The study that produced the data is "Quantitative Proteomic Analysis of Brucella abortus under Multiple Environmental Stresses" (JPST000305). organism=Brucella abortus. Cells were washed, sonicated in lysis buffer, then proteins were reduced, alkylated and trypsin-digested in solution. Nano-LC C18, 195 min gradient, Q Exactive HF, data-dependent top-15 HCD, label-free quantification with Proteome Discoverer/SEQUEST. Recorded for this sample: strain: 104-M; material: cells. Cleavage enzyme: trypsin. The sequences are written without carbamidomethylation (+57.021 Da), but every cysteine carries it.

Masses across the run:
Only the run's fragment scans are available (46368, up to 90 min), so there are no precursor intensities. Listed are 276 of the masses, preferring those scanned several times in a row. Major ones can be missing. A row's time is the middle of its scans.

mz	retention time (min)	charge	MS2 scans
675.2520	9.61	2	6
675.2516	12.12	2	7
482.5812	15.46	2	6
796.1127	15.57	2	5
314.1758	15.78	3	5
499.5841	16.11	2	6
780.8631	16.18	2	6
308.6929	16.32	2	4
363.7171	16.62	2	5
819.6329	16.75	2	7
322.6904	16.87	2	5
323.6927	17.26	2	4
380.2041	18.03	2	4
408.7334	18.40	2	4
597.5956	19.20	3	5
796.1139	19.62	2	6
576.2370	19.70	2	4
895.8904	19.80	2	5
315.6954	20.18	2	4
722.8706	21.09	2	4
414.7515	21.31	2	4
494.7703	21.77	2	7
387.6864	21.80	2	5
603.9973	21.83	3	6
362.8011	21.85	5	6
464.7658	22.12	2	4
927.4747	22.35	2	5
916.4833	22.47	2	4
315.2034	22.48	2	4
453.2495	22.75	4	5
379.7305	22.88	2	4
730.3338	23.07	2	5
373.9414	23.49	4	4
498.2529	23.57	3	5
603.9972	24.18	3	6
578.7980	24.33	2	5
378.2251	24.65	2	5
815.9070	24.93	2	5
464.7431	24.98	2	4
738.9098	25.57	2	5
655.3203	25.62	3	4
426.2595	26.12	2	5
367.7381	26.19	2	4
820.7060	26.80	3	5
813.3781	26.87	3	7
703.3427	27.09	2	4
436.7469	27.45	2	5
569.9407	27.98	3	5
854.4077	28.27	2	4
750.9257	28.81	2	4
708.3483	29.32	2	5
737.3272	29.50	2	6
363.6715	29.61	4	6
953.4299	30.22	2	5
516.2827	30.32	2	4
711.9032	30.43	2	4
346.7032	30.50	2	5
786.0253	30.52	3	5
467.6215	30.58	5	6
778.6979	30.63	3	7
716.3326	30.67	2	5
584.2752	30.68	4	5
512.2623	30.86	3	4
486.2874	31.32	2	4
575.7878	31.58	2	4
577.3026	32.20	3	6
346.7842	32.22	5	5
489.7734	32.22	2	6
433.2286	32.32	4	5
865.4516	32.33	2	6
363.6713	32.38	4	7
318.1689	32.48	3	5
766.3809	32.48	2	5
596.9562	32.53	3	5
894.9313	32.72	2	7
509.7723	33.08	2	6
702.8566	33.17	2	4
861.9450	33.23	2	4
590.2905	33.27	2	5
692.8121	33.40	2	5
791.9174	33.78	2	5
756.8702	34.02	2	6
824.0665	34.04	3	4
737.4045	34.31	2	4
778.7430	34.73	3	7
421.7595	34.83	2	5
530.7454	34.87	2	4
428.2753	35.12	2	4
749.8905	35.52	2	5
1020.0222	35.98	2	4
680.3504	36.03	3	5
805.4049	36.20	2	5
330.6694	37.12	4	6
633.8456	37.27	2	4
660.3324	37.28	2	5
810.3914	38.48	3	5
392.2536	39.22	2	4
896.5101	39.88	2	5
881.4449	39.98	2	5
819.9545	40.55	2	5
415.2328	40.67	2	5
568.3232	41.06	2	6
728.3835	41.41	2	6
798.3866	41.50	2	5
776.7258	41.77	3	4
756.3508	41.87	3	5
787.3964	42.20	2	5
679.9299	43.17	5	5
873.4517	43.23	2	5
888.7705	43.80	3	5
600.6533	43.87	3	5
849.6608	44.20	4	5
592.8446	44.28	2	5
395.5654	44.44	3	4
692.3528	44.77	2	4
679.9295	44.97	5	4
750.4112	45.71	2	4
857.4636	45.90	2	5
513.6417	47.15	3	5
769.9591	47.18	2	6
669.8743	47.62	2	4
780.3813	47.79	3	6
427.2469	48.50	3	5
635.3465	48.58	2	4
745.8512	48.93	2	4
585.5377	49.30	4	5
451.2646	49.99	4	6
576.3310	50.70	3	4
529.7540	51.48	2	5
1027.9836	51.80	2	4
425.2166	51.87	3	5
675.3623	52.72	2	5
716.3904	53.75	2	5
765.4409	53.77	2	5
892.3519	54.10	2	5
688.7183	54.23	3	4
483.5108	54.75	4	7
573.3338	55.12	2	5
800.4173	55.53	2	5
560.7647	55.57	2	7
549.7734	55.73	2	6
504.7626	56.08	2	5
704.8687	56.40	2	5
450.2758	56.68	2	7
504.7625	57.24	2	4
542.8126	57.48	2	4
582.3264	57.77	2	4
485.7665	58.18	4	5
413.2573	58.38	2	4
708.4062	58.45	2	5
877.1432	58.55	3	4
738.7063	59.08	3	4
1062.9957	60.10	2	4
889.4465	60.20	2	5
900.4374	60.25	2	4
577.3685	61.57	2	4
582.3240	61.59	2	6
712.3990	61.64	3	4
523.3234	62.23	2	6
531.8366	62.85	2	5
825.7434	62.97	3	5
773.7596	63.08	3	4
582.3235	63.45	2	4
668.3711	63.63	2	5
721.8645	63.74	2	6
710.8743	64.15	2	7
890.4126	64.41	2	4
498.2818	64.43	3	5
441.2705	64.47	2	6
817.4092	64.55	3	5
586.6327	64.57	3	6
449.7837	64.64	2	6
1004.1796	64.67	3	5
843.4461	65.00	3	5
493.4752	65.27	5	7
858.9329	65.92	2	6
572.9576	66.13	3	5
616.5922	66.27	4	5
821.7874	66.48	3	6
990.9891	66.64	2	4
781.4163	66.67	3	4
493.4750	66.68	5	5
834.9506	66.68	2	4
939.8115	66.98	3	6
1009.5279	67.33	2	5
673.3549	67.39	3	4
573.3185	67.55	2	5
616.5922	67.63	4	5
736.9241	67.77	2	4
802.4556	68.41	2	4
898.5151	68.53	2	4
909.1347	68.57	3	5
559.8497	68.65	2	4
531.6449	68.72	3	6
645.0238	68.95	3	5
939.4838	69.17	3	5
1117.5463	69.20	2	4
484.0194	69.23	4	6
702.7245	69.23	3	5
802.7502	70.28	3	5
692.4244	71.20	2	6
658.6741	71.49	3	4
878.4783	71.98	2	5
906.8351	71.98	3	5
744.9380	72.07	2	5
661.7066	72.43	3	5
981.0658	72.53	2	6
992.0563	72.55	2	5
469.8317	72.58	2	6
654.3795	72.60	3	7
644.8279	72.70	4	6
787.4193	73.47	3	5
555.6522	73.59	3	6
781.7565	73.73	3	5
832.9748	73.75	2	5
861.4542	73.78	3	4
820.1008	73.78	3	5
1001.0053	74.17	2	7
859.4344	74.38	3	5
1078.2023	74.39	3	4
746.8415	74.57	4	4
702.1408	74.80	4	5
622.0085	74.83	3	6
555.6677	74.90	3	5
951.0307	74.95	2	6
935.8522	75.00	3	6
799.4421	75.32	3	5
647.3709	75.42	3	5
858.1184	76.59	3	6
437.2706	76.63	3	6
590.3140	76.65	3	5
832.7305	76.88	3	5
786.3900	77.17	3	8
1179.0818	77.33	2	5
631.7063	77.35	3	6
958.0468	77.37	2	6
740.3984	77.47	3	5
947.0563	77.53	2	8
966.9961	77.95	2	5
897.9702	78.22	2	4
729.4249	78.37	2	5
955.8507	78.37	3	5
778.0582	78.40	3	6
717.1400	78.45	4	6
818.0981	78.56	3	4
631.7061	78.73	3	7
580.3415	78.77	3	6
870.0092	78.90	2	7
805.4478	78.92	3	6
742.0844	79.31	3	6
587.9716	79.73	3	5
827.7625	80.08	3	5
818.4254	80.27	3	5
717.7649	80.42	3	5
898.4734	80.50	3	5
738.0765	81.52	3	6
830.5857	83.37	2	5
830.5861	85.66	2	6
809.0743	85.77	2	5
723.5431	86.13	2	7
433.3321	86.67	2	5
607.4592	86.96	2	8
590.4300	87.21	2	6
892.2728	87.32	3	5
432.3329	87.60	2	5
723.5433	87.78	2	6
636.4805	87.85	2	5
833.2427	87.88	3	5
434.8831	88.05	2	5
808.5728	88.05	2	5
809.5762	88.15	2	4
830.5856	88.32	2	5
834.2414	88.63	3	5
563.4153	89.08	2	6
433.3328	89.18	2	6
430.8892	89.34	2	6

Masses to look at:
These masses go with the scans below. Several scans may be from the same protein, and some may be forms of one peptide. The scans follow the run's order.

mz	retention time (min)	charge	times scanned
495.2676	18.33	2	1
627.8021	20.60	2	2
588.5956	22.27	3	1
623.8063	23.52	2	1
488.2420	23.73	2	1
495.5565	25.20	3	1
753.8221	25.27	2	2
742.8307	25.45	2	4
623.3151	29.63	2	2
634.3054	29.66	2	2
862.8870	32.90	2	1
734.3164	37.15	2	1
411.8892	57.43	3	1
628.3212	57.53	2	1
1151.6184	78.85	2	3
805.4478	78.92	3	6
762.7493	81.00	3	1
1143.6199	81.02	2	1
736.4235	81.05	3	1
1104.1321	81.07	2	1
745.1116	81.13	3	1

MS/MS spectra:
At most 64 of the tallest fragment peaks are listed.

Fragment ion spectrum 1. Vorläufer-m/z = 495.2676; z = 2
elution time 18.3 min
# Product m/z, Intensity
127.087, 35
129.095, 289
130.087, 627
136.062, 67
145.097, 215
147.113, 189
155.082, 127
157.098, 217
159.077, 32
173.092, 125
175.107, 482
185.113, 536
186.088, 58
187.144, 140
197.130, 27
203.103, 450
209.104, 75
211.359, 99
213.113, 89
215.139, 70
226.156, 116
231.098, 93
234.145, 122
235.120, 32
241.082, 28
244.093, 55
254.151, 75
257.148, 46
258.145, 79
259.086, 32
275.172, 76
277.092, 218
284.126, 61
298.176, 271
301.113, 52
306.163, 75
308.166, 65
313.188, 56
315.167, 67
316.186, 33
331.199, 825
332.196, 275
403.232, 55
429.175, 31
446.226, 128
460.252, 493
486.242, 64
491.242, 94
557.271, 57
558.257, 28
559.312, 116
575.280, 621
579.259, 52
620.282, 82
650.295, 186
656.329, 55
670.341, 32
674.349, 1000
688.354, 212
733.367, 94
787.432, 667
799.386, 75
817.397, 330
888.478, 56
Candidate sequences:
1. TTIVDGAGQK	99%
Ion assignments: 147.113 -> y1 +K | 275.172 -> y2 +Q | 332.196 -> y3 +G | 403.232 -> y4 +A | 460.252 -> y5 +G | 575.280 -> y6 +D | 674.349 -> y7 +V | 787.432 -> y8 +I | 888.478 -> y9 +T | 203.103 -> b2 +TT | 316.186 -> b3 +I | 130.087 -> y1-17 | 258.145 -> y2-17 | 315.167 -> y3-17 | 557.271 -> y6-18 | 558.257 -> y6-17 | 298.176 -> b3-18 | 175.107 -> a2 | 186.088 -> int. GQ | 187.144 -> int. TI-28 | 197.130 -> int. TI-18 | 215.139 -> int. TI | 244.093 -> int. DGA | 301.113 -> int. DGAG

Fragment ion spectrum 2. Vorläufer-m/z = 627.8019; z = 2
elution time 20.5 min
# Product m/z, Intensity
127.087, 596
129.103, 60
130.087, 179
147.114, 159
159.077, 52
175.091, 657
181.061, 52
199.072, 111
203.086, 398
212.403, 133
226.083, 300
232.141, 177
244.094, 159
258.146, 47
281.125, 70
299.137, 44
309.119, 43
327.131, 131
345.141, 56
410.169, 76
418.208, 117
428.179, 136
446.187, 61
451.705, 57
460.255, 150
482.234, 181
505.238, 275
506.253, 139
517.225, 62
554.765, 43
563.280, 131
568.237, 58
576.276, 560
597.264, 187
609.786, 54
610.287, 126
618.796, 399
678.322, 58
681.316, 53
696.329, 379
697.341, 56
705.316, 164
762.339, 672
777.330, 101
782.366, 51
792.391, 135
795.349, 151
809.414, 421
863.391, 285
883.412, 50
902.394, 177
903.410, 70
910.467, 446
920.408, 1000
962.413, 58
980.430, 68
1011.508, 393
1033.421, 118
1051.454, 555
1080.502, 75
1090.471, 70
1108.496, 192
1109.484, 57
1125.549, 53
Compared with scan 1, this peptide measures about 265.07 Da heavier. Shared peaks include that scan's y1 and y5. Moved by the same mass: that scan's y3 to 597.264 (y6 here).
Candidate sequences:
1. ENTTIVDGAGQK, carrying a sodium ion in place of a proton (+21.982 Da) at an undetermined site	90%
Ion assignments: 147.114 -> y1 +K | 460.255 -> y5 | 597.264 -> y6 +D(+21.98) | 299.137 -> y6^2 | 696.329 -> y7 +V | 809.414 -> y8 +I | 910.467 -> y9 +T | 1011.508 -> y10 +T | 506.253 -> y10^2 | 1125.549 -> y11 +N | 563.280 -> y11^2 | 244.094 -> b2 +EN | 345.141 -> b3 +T | 446.187 -> b4 +T | 795.349 -> b7 +IVD(+21.98) | 980.430 -> b10 +GAG | 1108.496 -> b11 +Q | 129.103 -> y1-18 | 130.087 -> y1-17 | 258.146 -> y2-17 | 678.322 -> y7-18 | 792.391 -> y8-17 | 554.765 -> y11-17^2 | 226.083 -> b2-18 | 327.131 -> b3-18 | 428.179 -> b4-18 | 777.330 -> b7-18 | 962.413 -> b10-18 | 1090.471 -> b11-18 | 1080.502 -> a11 | 618.796 -> prec-18^2

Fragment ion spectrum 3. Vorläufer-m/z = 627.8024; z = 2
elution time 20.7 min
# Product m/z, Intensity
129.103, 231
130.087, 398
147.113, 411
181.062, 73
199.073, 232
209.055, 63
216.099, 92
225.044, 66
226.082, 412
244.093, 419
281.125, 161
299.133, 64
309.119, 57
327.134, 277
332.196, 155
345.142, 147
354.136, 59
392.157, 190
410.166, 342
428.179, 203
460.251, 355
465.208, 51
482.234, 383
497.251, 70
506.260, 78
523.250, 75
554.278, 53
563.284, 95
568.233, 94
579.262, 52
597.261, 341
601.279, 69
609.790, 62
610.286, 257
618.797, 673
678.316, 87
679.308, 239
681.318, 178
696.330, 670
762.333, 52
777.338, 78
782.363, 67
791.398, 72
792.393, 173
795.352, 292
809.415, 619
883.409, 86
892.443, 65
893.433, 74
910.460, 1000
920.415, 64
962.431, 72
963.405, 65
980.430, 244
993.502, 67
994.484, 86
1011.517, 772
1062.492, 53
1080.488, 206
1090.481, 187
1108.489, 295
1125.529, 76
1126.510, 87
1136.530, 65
Same precursor as scan 2 and at about the same time. Shared peaks include that scan's y6, y6^2, y7, y8, y9, y10, y10^2 and y11^2.
Candidate sequences:
1. ENTTIVDGAGQK with a sodium ion in place of a proton (+21.982 Da) (unlocalised)	90%
Ion assignments: 147.113 -> y1 +K | 332.196 -> y3 +GQ | 460.251 -> y5 +GA | 597.261 -> y6 +D(+21.98) | 299.133 -> y6^2 | 696.330 -> y7 +V | 809.415 -> y8 +I | 910.460 -> y9 +T | 1011.517 -> y10 +T | 506.260 -> y10^2 | 563.284 -> y11^2 +N | 244.093 -> b2 +EN | 345.142 -> b3 +T | 795.352 -> b7 | 980.430 -> b10 +GAG | 1108.489 -> b11 +Q | 129.103 -> y1-18 | 130.087 -> y1-17 | 678.316 -> y7-18 | 679.308 -> y7-17 | 791.398 -> y8-18 | 792.393 -> y8-17 | 892.443 -> y9-18 | 893.433 -> y9-17 | 993.502 -> y10-18 | 994.484 -> y10-17 | 497.251 -> y10-18^2 | 554.278 -> y11-18^2 | 226.082 -> b2-18 | 327.134 -> b3-18 | 428.179 -> b4-18 | 777.338 -> b7-18 | 962.431 -> b10-18 | 963.405 -> b10-17 | 1090.481 -> b11-18 | 216.099 -> a2 | 1080.488 -> a11 | 618.797 -> prec-18^2

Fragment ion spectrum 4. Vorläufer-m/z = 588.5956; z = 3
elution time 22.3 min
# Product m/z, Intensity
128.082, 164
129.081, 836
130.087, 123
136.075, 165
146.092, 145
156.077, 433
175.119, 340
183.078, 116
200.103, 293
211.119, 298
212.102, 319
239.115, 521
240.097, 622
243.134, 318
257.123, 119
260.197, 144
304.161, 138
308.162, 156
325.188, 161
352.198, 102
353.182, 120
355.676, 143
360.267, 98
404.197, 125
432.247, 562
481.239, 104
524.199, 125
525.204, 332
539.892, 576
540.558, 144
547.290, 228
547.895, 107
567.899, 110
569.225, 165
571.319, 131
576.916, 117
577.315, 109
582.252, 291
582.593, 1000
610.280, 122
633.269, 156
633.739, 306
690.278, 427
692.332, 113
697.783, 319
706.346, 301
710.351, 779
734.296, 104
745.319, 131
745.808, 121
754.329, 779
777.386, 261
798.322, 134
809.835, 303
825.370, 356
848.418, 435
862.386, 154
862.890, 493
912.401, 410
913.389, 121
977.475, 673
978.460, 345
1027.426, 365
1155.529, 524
Candidate sequences:
1. QQIEETTSDYDREK, carrying a sodium ion in place of a proton (+21.982 Da) at an undetermined site	90%
Ion assignments: 547.290 -> y4 | 710.351 -> y5 +Y | 355.676 -> y5^2 | 825.370 -> y6 +D | 912.401 -> y7 +S | 633.269 -> y10^2 +E(+21.98)TT | 697.783 -> y11^2 +E | 754.329 -> y12^2 +I | 257.123 -> b2 +QQ | 130.087 -> y1-17 | 692.332 -> y5-18 | 745.319 -> y12-18^2 | 745.808 -> y12-17^2 | 809.835 -> y13-17^2 | 239.115 -> b2-18 | 240.097 -> b2-17 | 352.198 -> b3-18 | 353.182 -> b3-17 | 481.239 -> b4-18 | 734.296 -> b6-17 | 582.593 -> prec-18^3 | 136.075 -> immonium Y

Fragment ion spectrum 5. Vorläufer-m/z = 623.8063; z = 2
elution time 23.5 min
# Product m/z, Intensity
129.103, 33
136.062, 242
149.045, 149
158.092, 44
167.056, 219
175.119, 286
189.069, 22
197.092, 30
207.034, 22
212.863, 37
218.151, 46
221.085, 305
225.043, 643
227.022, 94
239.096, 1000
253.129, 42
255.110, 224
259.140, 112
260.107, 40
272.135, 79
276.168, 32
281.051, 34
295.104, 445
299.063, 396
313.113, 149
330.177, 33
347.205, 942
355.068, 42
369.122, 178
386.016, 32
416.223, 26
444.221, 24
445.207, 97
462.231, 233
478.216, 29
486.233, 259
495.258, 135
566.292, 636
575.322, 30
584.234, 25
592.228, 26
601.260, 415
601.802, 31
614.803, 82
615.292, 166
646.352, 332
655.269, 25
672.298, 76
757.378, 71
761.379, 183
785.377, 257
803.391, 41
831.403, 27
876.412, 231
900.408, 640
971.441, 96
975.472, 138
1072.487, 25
Candidate sequences:
1. DRVDDALN(+0.98)ATR	99%
Ion assignments: 175.119 -> y1 +R | 276.168 -> y2 +T | 347.205 -> y3 +A | 462.231 -> y4 +N(+0.98) | 575.322 -> y5 +L | 646.352 -> y6 +A | 761.379 -> y7 +D | 876.412 -> y8 +D | 975.472 -> y9 +V | 566.292 -> y10^2 +R | 272.135 -> b2 +DR | 486.233 -> b4 +VD | 601.260 -> b5 +D | 672.298 -> b6 +A | 785.377 -> b7 +L | 900.408 -> b8 +N(+0.98) | 971.441 -> b9 +A | 1072.487 -> b10 +T | 158.092 -> y1-17 | 259.140 -> y2-17 | 330.177 -> y3-17 | 444.221 -> y4-18 | 445.207 -> y4-17 | 255.110 -> b2-17 | 584.234 -> b5-17 | 655.269 -> b6-17 | 614.803 -> prec-18^2 | 615.292 -> prec-17^2

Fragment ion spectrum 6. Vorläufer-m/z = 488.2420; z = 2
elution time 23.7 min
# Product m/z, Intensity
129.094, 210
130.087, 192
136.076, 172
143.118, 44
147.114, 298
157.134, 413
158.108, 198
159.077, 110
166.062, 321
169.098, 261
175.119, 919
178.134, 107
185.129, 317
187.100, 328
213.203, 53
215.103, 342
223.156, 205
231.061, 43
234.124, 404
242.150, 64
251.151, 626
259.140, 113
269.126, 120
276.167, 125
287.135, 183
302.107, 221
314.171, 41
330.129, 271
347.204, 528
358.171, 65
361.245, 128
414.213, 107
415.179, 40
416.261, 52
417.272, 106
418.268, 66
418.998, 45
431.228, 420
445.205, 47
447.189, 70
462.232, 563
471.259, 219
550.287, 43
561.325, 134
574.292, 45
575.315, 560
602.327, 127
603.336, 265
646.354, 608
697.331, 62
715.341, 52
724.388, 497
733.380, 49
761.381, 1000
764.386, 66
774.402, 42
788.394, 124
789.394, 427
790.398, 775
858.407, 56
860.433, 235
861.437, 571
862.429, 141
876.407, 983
Against scan 5, the neutral mass is about 271.13 Da lighter. The peaks in common include that scan's y1, y2, y3, y4, y5, y6, y7 and y8. Shifted by that mass: scan 5's b4 to 215.103 (b2 here), b5 to 330.129 (b3 here).
Candidate sequences:
1. VDDALN(+0.98)ATR	99%
Ion assignments: 175.119 -> y1 +R | 276.167 -> y2 +T | 347.204 -> y3 +A | 462.232 -> y4 +N(+0.98) | 575.315 -> y5 +L | 646.354 -> y6 +A | 761.381 -> y7 +D | 876.407 -> y8 +D | 215.103 -> b2 +VD | 330.129 -> b3 +D | 259.140 -> y2-17 | 445.205 -> y4-17

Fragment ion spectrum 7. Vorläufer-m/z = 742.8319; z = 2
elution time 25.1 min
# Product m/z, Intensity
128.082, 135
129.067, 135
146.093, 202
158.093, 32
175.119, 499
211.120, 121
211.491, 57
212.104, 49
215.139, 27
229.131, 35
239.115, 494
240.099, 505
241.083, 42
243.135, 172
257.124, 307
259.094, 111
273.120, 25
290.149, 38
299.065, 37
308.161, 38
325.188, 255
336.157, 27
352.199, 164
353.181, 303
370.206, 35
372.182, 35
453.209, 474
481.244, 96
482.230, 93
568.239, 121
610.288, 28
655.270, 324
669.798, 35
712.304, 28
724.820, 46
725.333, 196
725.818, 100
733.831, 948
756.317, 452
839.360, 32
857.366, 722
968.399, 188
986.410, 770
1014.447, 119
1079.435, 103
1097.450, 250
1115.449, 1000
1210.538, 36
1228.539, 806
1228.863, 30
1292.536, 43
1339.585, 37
Candidate sequences:
1. QQIEETTSDYDR	99%
Ion assignments: 175.119 -> y1 +R | 290.149 -> y2 +D | 453.209 -> y3 +Y | 568.239 -> y4 +D | 655.270 -> y5 +S | 756.317 -> y6 +T | 857.366 -> y7 +T | 986.410 -> y8 +E | 1115.449 -> y9 +E | 1228.539 -> y10 +I | 257.124 -> b2 +QQ | 370.206 -> b3 +I | 158.093 -> y1-17 | 273.120 -> y2-17 | 839.360 -> y7-18 | 968.399 -> y8-18 | 1097.450 -> y9-18 | 1210.538 -> y10-18 | 1339.585 -> y11-17 | 669.798 -> y11-18^2 | 239.115 -> b2-18 | 240.099 -> b2-17 | 352.199 -> b3-18 | 353.181 -> b3-17 | 481.244 -> b4-18 | 482.230 -> b4-17 | 610.288 -> b5-18 | 1014.447 -> b9-18 | 1292.536 -> b11-18 | 229.131 -> a2 | 733.831 -> prec-18^2 | 215.139 -> int. IE-28 | 241.083 -> int. EE-18 | 243.135 -> int. IE | 259.094 -> int. EE

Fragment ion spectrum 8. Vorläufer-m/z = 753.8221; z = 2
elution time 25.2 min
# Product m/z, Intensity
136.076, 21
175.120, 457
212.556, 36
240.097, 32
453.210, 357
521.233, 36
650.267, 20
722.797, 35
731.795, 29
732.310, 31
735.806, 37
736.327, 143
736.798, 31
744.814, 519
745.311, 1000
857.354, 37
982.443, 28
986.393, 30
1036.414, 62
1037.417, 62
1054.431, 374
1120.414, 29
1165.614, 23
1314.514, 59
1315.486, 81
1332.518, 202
Candidate sequences: unknown

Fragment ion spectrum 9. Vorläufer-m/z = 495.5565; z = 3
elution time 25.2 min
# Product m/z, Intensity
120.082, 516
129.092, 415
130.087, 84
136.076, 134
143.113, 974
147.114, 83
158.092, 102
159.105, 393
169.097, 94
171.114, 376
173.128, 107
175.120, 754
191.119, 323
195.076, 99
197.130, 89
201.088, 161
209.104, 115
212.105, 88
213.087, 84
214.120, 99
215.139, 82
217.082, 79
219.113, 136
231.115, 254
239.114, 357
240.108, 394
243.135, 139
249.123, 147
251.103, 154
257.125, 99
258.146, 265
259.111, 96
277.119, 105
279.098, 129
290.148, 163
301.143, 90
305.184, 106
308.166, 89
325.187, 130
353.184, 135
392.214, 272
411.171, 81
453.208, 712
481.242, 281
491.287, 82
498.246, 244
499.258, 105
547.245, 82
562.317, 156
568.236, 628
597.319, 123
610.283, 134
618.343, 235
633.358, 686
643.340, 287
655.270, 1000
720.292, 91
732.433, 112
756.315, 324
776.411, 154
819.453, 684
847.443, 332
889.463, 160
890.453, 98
Same neutral mass as scan 7, in a different charge state and at about the same time. The peaks in common include scan 7's b2, y1, y2, y3, y4, y5 and y6.
Candidate sequences:
1. QQIEETTSDYDR	99%
Ion assignments: 175.120 -> y1 +R | 290.148 -> y2 +D | 453.208 -> y3 +Y | 568.236 -> y4 +D | 655.270 -> y5 +S | 756.315 -> y6 +T | 257.125 -> b2 +QQ | 499.258 -> b4 +IE | 158.092 -> y1-17 | 239.114 -> b2-18 | 353.184 -> b3-17 | 481.242 -> b4-18 | 610.283 -> b5-18 | 136.076 -> immonium Y
Probable co-eluting peptide: AAASACIAVR, charge 2, m/z 495.26; its peaks: 214.120 -> b3 | 618.343 -> y5 | 776.411 -> y7 | 847.443 -> y8

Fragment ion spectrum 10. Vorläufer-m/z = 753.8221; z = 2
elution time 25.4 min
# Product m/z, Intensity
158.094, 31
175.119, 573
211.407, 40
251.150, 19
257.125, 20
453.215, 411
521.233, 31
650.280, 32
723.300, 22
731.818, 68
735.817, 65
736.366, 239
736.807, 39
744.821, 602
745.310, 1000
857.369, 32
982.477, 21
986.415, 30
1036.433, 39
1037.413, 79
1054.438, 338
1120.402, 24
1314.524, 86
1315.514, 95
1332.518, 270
Candidate sequences:
1. QQIEETTSDYDR with a sodium ion in place of a proton (+21.982 Da); the site is not settled	40%
2. none of these	60%
Ion assignments: 175.119 -> y1 +R | 453.215 -> y3 +YD | 857.369 -> y7 | 986.415 -> y8 +E | 257.125 -> b2 +QQ | 521.233 -> b4 +IE(+21.98) | 650.280 -> b5 +E | 1054.438 -> b9 | 1332.518 -> b11 +YD | 158.094 -> y1-17 | 1120.402 -> y9-17 | 1036.433 -> b9-18 | 1037.413 -> b9-17 | 1314.524 -> b11-18 | 1315.514 -> b11-17 | 744.821 -> prec-18^2 | 745.310 -> prec-17^2

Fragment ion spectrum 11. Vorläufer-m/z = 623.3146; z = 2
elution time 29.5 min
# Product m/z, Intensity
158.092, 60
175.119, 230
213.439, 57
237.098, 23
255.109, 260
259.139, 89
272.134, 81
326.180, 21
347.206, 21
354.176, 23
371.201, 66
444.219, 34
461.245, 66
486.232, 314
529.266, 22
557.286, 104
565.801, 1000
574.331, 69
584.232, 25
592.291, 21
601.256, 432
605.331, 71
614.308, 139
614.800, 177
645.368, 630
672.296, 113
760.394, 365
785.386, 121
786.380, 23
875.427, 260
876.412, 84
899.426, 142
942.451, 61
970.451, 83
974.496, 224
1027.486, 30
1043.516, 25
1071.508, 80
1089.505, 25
Relative to scan 5, this peptide measures about 0.98 Da lighter. Shared peaks include scan 5's b2, b4, b5, b6, b7, y1 and y3. Moved by the same mass: that scan's b8 to 899.426, b9 to 970.451, b10 to 1071.508, y4 to 461.245, y5 to 574.331.
Candidate sequences:
1. DRVDDALNATR	99%
Ion assignments: 175.119 -> y1 +R | 347.206 -> y3 +AT | 461.245 -> y4 +N | 574.331 -> y5 +L | 645.368 -> y6 +A | 760.394 -> y7 +D | 875.427 -> y8 +D | 974.496 -> y9 +V | 565.801 -> y10^2 +R | 272.134 -> b2 +DR | 371.201 -> b3 +V | 486.232 -> b4 +D | 601.256 -> b5 +D | 672.296 -> b6 +A | 785.386 -> b7 +L | 899.426 -> b8 +N | 970.451 -> b9 +A | 1071.508 -> b10 +T | 158.092 -> y1-17 | 259.139 -> y2-17 | 444.219 -> y4-17 | 557.286 -> y10-17^2 | 255.109 -> b2-17 | 354.176 -> b3-17 | 584.232 -> b5-17 | 1043.516 -> a10 | 614.308 -> prec-18^2 | 614.800 -> prec-17^2

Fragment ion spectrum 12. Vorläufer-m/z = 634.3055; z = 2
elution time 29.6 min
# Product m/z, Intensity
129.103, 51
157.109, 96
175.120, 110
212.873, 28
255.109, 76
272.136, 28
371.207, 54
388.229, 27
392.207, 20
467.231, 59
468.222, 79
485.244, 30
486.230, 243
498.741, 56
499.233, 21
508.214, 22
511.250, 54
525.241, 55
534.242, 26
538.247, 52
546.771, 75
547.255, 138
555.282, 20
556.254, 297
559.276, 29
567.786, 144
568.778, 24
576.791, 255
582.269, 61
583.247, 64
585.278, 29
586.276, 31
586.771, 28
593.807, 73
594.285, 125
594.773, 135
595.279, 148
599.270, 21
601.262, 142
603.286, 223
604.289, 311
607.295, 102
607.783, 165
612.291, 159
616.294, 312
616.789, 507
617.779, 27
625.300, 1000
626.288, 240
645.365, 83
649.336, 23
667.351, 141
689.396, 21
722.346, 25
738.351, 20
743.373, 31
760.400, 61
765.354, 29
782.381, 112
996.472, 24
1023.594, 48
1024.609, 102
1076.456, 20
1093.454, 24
Against scan 11, the neutral mass is about 21.98 Da heavier. The peaks in common include that scan's b2, b3, b4, y1 and y6. Shifted by that mass, divided by the ion's charge: scan 11's y7 to 782.381, y9 to 996.472, y10^2 to 576.791.
Candidate sequences:
1. DRVDDALNATR with a sodium ion in place of a proton (+21.982 Da); the site is not settled	90%
Ion assignments: 175.120 -> y1 +R | 645.365 -> y6 | 782.381 -> y7 +D(+21.98) | 996.472 -> y9 +VD | 498.741 -> y9^2 | 576.791 -> y10^2 +R | 272.136 -> b2 +DR | 371.207 -> b3 +V | 486.230 -> b4 +D | 547.255 -> b10^2 | 157.109 -> y1-18 | 765.354 -> y7-17 | 567.786 -> y10-18^2 | 255.109 -> b2-17 | 468.222 -> b4-18 | 1076.456 -> b10-17 | 538.247 -> b10-18^2 | 625.300 -> prec-18^2 | 508.214 -> int. RVDD(+21.98)

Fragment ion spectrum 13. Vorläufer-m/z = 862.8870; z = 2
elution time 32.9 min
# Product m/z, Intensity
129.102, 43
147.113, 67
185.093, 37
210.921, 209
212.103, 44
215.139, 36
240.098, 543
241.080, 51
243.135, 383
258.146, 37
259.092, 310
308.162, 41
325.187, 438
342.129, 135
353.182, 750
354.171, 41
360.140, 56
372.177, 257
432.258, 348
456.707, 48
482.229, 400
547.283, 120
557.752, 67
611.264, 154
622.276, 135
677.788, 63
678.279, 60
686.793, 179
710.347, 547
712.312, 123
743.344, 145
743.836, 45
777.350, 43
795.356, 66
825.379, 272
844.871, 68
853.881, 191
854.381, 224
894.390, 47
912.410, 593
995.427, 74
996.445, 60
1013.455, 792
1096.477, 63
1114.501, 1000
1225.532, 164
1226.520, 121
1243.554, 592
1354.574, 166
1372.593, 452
Relative to scan 4, this peptide measures about 39.01 Da lighter. Recurring here: that scan's y4, y5, y6 and y7.
Candidate sequences:
1. (-17.03)-QQIEETTSDYDREK	99%
Ion assignments: 147.113 -> y1 +K | 432.258 -> y3 +RE | 547.283 -> y4 +D | 710.347 -> y5 +Y | 825.379 -> y6 +D | 912.410 -> y7 +S | 456.707 -> y7^2 | 1013.455 -> y8 +T | 1114.501 -> y9 +T | 557.752 -> y9^2 | 1243.554 -> y10 +E | 622.276 -> y10^2 | 1372.593 -> y11 +E | 686.793 -> y11^2 | 743.344 -> y12^2 +I | 240.098 -> b2 +(-17.03)-QQ | 353.182 -> b3 +I | 482.229 -> b4 +E | 611.264 -> b5 +E | 712.312 -> b6 +T | 129.102 -> y1-18 | 258.146 -> y2-18 | 894.390 -> y7-18 | 995.427 -> y8-18 | 996.445 -> y8-17 | 1096.477 -> y9-18 | 1225.532 -> y10-18 | 1226.520 -> y10-17 | 1354.574 -> y11-18 | 677.788 -> y11-18^2 | 678.279 -> y11-17^2 | 795.356 -> b7-18 | 212.103 -> a2 | 325.187 -> a3 | 853.881 -> prec-18^2 | 854.381 -> prec-17^2 | 215.139 -> int. IE-28 | 241.080 -> int. EE-18 | 243.135 -> int. IE | 259.092 -> int. EE | 342.129 -> int. EET-18 | 360.140 -> int. EET | 372.177 -> int. IEE

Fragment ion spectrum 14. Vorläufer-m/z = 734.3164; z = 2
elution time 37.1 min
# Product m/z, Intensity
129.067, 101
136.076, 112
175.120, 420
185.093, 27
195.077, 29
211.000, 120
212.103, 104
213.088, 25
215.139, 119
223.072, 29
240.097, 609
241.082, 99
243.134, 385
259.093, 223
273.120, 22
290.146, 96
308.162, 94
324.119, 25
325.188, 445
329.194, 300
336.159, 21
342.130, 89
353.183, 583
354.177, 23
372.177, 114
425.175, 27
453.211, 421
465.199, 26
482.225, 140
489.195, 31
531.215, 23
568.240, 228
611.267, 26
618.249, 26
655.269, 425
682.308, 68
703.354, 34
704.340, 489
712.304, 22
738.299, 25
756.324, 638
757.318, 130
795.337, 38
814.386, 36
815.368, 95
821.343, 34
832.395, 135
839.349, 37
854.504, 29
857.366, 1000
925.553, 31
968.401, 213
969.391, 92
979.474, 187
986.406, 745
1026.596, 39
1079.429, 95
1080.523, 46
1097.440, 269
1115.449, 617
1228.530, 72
Against scan 9, this peptide measures about 17.03 Da lighter. Recurring here: scan 9's y1, y2, y3, y4, y5 and y6. Moved by the same mass: scan 9's b2 to 240.097, b4 to 482.225.
Candidate sequences:
1. (-17.03)-QQIEETTSDYDR	99%
Ion assignments: 175.120 -> y1 +R | 290.146 -> y2 +D | 453.211 -> y3 +Y | 568.240 -> y4 +D | 655.269 -> y5 +S | 756.324 -> y6 +T | 857.366 -> y7 +T | 986.406 -> y8 +E | 1115.449 -> y9 +E | 1228.530 -> y10 +I | 240.097 -> b2 +(-17.03)-QQ | 353.183 -> b3 +I | 482.225 -> b4 +E | 611.267 -> b5 +E | 273.120 -> y2-17 | 738.299 -> y6-18 | 839.349 -> y7-18 | 968.401 -> y8-18 | 969.391 -> y8-17 | 1097.440 -> y9-18 | 223.072 -> b2-17 | 336.159 -> b3-17 | 465.199 -> b4-17 | 212.103 -> a2 | 325.188 -> a3 | 215.139 -> int. IE-28 | 241.082 -> int. EE-18 | 243.134 -> int. IE | 259.093 -> int. EE | 372.177 -> int. IEE | 136.076 -> immonium Y

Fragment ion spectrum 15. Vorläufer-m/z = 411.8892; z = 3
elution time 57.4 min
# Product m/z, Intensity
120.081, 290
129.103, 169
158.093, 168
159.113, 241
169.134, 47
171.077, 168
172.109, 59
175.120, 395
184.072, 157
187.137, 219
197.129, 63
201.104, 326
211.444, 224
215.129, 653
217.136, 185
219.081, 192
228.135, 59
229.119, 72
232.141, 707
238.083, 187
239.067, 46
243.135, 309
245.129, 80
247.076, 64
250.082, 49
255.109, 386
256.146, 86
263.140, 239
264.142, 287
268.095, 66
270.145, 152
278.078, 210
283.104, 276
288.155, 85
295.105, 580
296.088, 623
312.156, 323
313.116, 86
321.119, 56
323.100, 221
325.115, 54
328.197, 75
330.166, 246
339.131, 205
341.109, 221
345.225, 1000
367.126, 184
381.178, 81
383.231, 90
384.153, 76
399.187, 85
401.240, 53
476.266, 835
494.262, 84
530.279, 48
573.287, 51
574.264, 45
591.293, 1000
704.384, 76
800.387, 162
Candidate sequences:
1. LESVTLDMLGR	99%
Ion assignments: 175.120 -> y1 +R | 232.141 -> y2 +G | 345.225 -> y3 +L | 476.266 -> y4 +M | 591.293 -> y5 +D | 704.384 -> y6 +L | 243.135 -> b2 +LE | 330.166 -> b3 +S | 530.279 -> b5 +VT | 158.093 -> y1-17 | 328.197 -> y3-17 | 573.287 -> y5-18 | 574.264 -> y5-17 | 312.156 -> b3-18 | 270.145 -> int. SVT-18 | 288.155 -> int. SVT | 401.240 -> int. SVTL

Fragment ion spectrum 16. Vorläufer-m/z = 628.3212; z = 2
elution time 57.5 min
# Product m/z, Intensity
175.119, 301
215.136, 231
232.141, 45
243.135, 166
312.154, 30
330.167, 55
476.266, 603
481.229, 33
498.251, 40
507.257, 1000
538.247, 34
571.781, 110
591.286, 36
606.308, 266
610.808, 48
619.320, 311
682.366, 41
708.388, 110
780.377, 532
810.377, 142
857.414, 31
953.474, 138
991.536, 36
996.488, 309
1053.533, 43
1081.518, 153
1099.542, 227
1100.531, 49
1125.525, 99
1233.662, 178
Candidate sequences: no peptide assigned

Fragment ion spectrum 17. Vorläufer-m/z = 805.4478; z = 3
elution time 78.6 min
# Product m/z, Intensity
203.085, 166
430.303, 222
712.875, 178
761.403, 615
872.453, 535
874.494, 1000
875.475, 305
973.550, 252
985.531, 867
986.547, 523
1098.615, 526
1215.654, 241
Candidate sequences:
1. KAMLEDIAILTGGQVISEDLGIK	90%
Ion assignments: 430.303 -> y4 | 761.403 -> y7 +SED | 874.494 -> y8 +I | 973.550 -> y9 +V | 1215.654 -> y12 +GGQ | 872.453 -> b8 | 985.531 -> b9 +I | 1098.615 -> b10 +L | 712.875 -> b14-17^2 | 203.085 -> int. AM

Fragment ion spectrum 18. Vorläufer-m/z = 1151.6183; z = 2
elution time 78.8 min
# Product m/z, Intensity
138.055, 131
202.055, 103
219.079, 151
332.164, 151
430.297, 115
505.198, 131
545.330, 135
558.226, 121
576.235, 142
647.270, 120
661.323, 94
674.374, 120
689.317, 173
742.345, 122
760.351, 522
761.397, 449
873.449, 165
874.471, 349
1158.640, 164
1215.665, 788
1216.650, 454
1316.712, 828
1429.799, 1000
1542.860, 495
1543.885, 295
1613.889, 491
Compared with scan 17, the neutral mass is about 112.10 Da lighter. Recurring here: that scan's y4, y7 and y12. Moved by the same mass: scan 17's b8 to 760.351 (b7 here), b9 to 873.449 (b8 here).
Candidate sequences:
1. AM(+15.99)LEDIAILTGGQVISEDLGIK	99%
Ion assignments: 430.297 -> y4 | 545.330 -> y5 +D | 674.374 -> y6 +E | 761.397 -> y7 +S | 874.471 -> y8 +I | 1158.640 -> y11 +GQV | 1215.665 -> y12 +G | 1316.712 -> y13 +T | 1429.799 -> y14 +L | 1542.860 -> y15 +I | 1613.889 -> y16 +A | 219.079 -> b2 +AM(+15.99) | 332.164 -> b3 +L | 576.235 -> b5 +ED | 689.317 -> b6 +I | 760.351 -> b7 +A | 873.449 -> b8 +I | 558.226 -> b5-18 | 742.345 -> b7-18 | 661.323 -> a6 | 505.198 -> int. M(+15.99)LED

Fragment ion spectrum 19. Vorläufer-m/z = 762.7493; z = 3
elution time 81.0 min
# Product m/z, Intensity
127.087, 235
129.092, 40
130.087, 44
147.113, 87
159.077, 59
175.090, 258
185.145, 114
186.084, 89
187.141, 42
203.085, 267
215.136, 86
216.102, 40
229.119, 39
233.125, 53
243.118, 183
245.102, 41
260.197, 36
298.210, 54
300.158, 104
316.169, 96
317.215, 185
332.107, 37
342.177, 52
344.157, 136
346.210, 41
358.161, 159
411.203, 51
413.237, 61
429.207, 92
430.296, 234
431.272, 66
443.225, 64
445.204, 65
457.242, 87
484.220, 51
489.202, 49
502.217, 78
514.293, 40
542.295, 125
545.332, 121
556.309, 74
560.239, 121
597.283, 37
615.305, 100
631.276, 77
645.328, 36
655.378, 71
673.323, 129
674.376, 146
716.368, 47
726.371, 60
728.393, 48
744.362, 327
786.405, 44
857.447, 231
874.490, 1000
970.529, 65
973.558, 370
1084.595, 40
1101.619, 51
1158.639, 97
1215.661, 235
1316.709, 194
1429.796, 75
Compared with scan 18, the neutral mass is about 16.00 Da lighter. The peaks in common include that scan's y5, y6, y8, y11, y12, y13 and y14. Moved by the same mass: that scan's b2 to 203.085, b3 to 316.169, b5 to 560.239, b6 to 673.323, b7 to 744.362.
Candidate sequences:
1. AMLEDIAILTGGQVISEDLGIK	99%
Ion assignments: 147.113 -> y1 +K | 260.197 -> y2 +I | 545.332 -> y5 +DLG | 674.376 -> y6 +E | 874.490 -> y8 +IS | 973.558 -> y9 +V | 1101.619 -> y10 +Q | 1158.639 -> y11 +G | 1215.661 -> y12 +G | 1316.709 -> y13 +T | 1429.796 -> y14 +L | 203.085 -> b2 +AM | 316.169 -> b3 +L | 560.239 -> b5 +ED | 673.323 -> b6 +I | 744.362 -> b7 +A | 857.447 -> b8 +I | 970.529 -> b9 +L | 130.087 -> y1-17 | 1084.595 -> y10-17 | 175.090 -> a2 | 645.328 -> a6 | 716.368 -> a7 | 159.077 -> int. TG | 229.119 -> int. DI | 300.158 -> int. DIA | 332.107 -> int. SED | 342.177 -> int. GGQV | 344.157 -> int. TGGQ | 358.161 -> int. LED | 413.237 -> int. DIAI | 489.202 -> int. MLED

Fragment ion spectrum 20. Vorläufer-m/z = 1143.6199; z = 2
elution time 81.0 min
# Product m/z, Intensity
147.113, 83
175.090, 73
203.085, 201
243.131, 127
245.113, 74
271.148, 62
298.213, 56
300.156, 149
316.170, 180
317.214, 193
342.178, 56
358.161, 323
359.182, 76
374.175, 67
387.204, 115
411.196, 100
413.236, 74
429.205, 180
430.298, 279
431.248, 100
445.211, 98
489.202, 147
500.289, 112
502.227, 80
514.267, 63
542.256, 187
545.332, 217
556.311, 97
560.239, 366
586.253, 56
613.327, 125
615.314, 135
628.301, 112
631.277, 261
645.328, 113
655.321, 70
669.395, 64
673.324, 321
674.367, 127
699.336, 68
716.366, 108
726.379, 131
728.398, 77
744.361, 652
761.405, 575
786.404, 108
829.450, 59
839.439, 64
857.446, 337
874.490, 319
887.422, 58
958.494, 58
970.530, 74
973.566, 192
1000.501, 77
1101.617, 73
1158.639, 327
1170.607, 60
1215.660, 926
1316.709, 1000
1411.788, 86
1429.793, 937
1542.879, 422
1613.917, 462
The same neutral mass as scan 19, at another charge and at about the same time. The peaks in common include scan 19's y6, y8, y9, y10, y11, y12, y13 and y14.
Candidate sequences:
1. AMLEDIAILTGGQVISEDLGIK	99%
Ion assignments: 147.113 -> y1 +K | 545.332 -> y5 | 674.367 -> y6 +E | 761.405 -> y7 +S | 874.490 -> y8 +I | 973.566 -> y9 +V | 1101.617 -> y10 +Q | 1158.639 -> y11 +G | 1215.660 -> y12 +G | 1316.709 -> y13 +T | 1429.793 -> y14 +L | 1542.879 -> y15 +I | 1613.917 -> y16 +A | 203.085 -> b2 +AM | 316.170 -> b3 +L | 445.211 -> b4 +E | 560.239 -> b5 +D | 673.324 -> b6 +I | 744.361 -> b7 +A | 857.446 -> b8 +I | 970.530 -> b9 +L | 1411.788 -> y14-18 | 839.439 -> b8-18 | 175.090 -> a2 | 645.328 -> a6 | 716.366 -> a7 | 829.450 -> a8 | 298.213 -> int. IAI | 300.156 -> int. DIA | 342.178 -> int. GGQV | 358.161 -> int. LED | 374.175 -> int. MLE | 489.202 -> int. MLED

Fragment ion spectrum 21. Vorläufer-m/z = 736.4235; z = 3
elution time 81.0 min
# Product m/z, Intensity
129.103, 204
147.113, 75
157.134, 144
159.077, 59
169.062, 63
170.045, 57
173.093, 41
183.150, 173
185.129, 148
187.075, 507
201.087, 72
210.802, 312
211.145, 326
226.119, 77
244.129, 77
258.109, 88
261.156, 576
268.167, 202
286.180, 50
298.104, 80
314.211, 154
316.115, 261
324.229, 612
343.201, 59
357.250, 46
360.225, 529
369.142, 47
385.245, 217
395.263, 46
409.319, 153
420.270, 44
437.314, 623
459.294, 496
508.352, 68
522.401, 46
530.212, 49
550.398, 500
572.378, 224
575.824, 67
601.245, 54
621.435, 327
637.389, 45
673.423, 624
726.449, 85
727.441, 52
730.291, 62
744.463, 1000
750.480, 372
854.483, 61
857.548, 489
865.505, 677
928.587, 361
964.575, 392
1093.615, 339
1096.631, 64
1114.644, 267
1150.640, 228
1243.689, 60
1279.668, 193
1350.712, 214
Candidate sequences:
1. PLLIIAEDVEGEALATLVVNK	99%
Ion assignments: 147.113 -> y1 +K | 261.156 -> y2 +N | 360.225 -> y3 +V | 459.294 -> y4 +V | 572.378 -> y5 +L | 673.423 -> y6 +T | 744.463 -> y7 +A | 857.548 -> y8 +L | 928.587 -> y9 +A | 1114.644 -> y11 +GE | 1243.689 -> y12 +E | 211.145 -> b2 +PL | 324.229 -> b3 +L | 437.314 -> b4 +I | 550.398 -> b5 +I | 621.435 -> b6 +A | 750.480 -> b7 +E | 865.505 -> b8 +D | 964.575 -> b9 +V | 1093.615 -> b10 +E | 1150.640 -> b11 +G | 1350.712 -> b13 +EA | 129.103 -> y1-18 | 244.129 -> y2-17 | 343.201 -> y3-17 | 726.449 -> y7-18 | 727.441 -> y7-17 | 420.270 -> y8-18^2 | 1096.631 -> y11-18 | 183.150 -> a2 | 409.319 -> a4 | 522.401 -> a5 | 157.134 -> int. IA-28 | 173.093 -> int. AT | 185.129 -> int. IA | 201.087 -> int. AE | 258.109 -> int. GEA | 298.104 -> int. AED-18 | 314.211 -> int. TLV | 316.115 -> int. AED | 385.245 -> int. ATLV

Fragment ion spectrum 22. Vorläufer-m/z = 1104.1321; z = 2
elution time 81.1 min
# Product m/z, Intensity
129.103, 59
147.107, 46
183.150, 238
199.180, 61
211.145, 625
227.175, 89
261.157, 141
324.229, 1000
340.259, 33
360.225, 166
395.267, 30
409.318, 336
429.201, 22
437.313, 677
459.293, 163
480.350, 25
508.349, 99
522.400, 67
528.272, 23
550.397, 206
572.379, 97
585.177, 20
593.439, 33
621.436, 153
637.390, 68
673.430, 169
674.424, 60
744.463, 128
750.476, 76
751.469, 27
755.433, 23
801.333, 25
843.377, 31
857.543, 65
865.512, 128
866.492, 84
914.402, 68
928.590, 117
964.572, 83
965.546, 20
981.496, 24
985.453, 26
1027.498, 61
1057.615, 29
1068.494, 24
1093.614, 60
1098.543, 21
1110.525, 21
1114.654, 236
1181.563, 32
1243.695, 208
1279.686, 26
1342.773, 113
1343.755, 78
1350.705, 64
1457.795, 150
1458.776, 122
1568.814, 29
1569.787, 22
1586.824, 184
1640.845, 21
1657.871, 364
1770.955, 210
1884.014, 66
The same neutral mass as scan 21, at another charge and at about the same time. Shared peaks include scan 21's y4, y5, y6, y7, y8, y9, y11 and y12.
Candidate sequences:
1. PLLIIAEDVEGEALATLVVNK	99%
Ion assignments: 261.157 -> y2 +NK | 360.225 -> y3 +V | 459.293 -> y4 +V | 572.379 -> y5 +L | 673.430 -> y6 +T | 744.463 -> y7 +A | 857.543 -> y8 +L | 928.590 -> y9 +A | 1057.615 -> y10 +E | 1114.654 -> y11 +G | 1243.695 -> y12 +E | 1342.773 -> y13 +V | 1457.795 -> y14 +D | 1586.824 -> y15 +E | 1657.871 -> y16 +A | 1770.955 -> y17 +I | 1884.014 -> y18 +I | 211.145 -> b2 +PL | 324.229 -> b3 +L | 437.313 -> b4 +I | 550.397 -> b5 +I | 621.436 -> b6 +A | 750.476 -> b7 +E | 865.512 -> b8 +D | 964.572 -> b9 +V | 1093.614 -> b10 +E | 1279.686 -> b12 +GE | 1350.705 -> b13 +A | 129.103 -> y1-18 | 1568.814 -> y15-18 | 1569.787 -> y15-17 | 1640.845 -> y16-17 | 183.150 -> a2 | 409.318 -> a4 | 522.400 -> a5 | 593.439 -> a6 | 199.180 -> int. LL-28 | 227.175 -> int. LL | 340.259 -> int. LLI | 429.201 -> int. IAED

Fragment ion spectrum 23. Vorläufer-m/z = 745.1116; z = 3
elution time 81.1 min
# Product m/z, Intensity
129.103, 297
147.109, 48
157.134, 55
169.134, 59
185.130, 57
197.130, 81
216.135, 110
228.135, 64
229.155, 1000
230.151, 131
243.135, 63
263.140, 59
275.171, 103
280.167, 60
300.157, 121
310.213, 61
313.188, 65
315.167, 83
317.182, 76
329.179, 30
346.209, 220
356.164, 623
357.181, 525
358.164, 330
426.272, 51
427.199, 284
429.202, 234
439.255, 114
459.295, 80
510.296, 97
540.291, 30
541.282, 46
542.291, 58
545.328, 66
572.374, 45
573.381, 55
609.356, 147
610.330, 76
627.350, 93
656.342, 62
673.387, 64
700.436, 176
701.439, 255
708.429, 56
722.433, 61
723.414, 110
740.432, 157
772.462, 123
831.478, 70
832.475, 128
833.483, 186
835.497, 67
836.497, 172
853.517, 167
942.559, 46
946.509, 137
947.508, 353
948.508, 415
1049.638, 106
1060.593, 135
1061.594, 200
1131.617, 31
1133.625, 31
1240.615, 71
Candidate sequences:
1. LSNLQALLPVLEAVVQTSKPL	99%
Ion assignments: 229.155 -> y2 +PL | 545.328 -> y5 +TSK | 673.387 -> y6 +Q | 772.462 -> y7 +V | 942.559 -> y9 +AV | 315.167 -> b3 +LSN | 627.350 -> b6 +LQA | 740.432 -> b7 +L | 853.517 -> b8 +L | 1049.638 -> b10 +PV | 426.272 -> y4-18 | 610.330 -> b6-17 | 722.433 -> b7-18 | 723.414 -> b7-17 | 835.497 -> b8-18 | 836.497 -> b8-17 | 300.157 -> int. EAV | 310.213 -> int. LPV | 313.188 -> int. LQA | 317.182 -> int. TSK | 439.255 -> int. PVLE | 510.296 -> int. PVLEA

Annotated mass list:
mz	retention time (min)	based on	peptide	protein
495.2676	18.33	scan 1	TTIVDGAGQK	groEL
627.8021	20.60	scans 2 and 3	ENTTIVDGAGQK plus a sodium ion in place of a proton (+21.982 Da), site not determined	groEL
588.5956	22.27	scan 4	QQIEETTSDYDREK with a sodium ion in place of a proton (+21.982 Da) (unlocalised)	groEL
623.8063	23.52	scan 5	DRVDDALN(+0.98)ATR	groEL
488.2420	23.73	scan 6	VDDALN(+0.98)ATR	groEL
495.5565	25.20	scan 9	QQIEETTSDYDR	groEL
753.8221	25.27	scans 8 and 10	QQIEETTSDYDR with a sodium ion in place of a proton (+21.982 Da); the site is not settled (only a guess)	groEL, if the peptide is right
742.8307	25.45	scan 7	QQIEETTSDYDR	groEL
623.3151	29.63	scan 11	DRVDDALNATR	groEL
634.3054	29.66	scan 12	DRVDDALNATR, carrying a sodium ion in place of a proton (+21.982 Da) at an undetermined site	groEL
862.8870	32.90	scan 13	(-17.03)-QQIEETTSDYDREK	groEL
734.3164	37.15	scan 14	(-17.03)-QQIEETTSDYDR	groEL
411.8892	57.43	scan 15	LESVTLDMLGR	groEL
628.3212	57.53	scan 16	unknown	-
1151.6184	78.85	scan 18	AM(+15.99)LEDIAILTGGQVISEDLGIK	groEL
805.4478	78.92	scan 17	KAMLEDIAILTGGQVISEDLGIK	groEL
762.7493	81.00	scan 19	AMLEDIAILTGGQVISEDLGIK	groEL
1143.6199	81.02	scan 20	AMLEDIAILTGGQVISEDLGIK	groEL
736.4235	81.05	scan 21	PLLIIAEDVEGEALATLVVNK	groEL
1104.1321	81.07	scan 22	PLLIIAEDVEGEALATLVVNK	groEL
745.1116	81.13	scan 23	LSNLQALLPVLEAVVQTSKPL	groEL

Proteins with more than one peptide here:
- Scans 1, 2, 3, 4, 5, 6, 7, 9, 11, 12, 13, 14, 15, 17, 18, 19, 20, 21, 22 and 23: 11 peptides of Chaperonin GroEL (groEL, P0CB35). These scans cover residues 227-266, 286-319, 328-339, 351-364 and 394-404 of its 546 residues. Scan 10 may belong here too.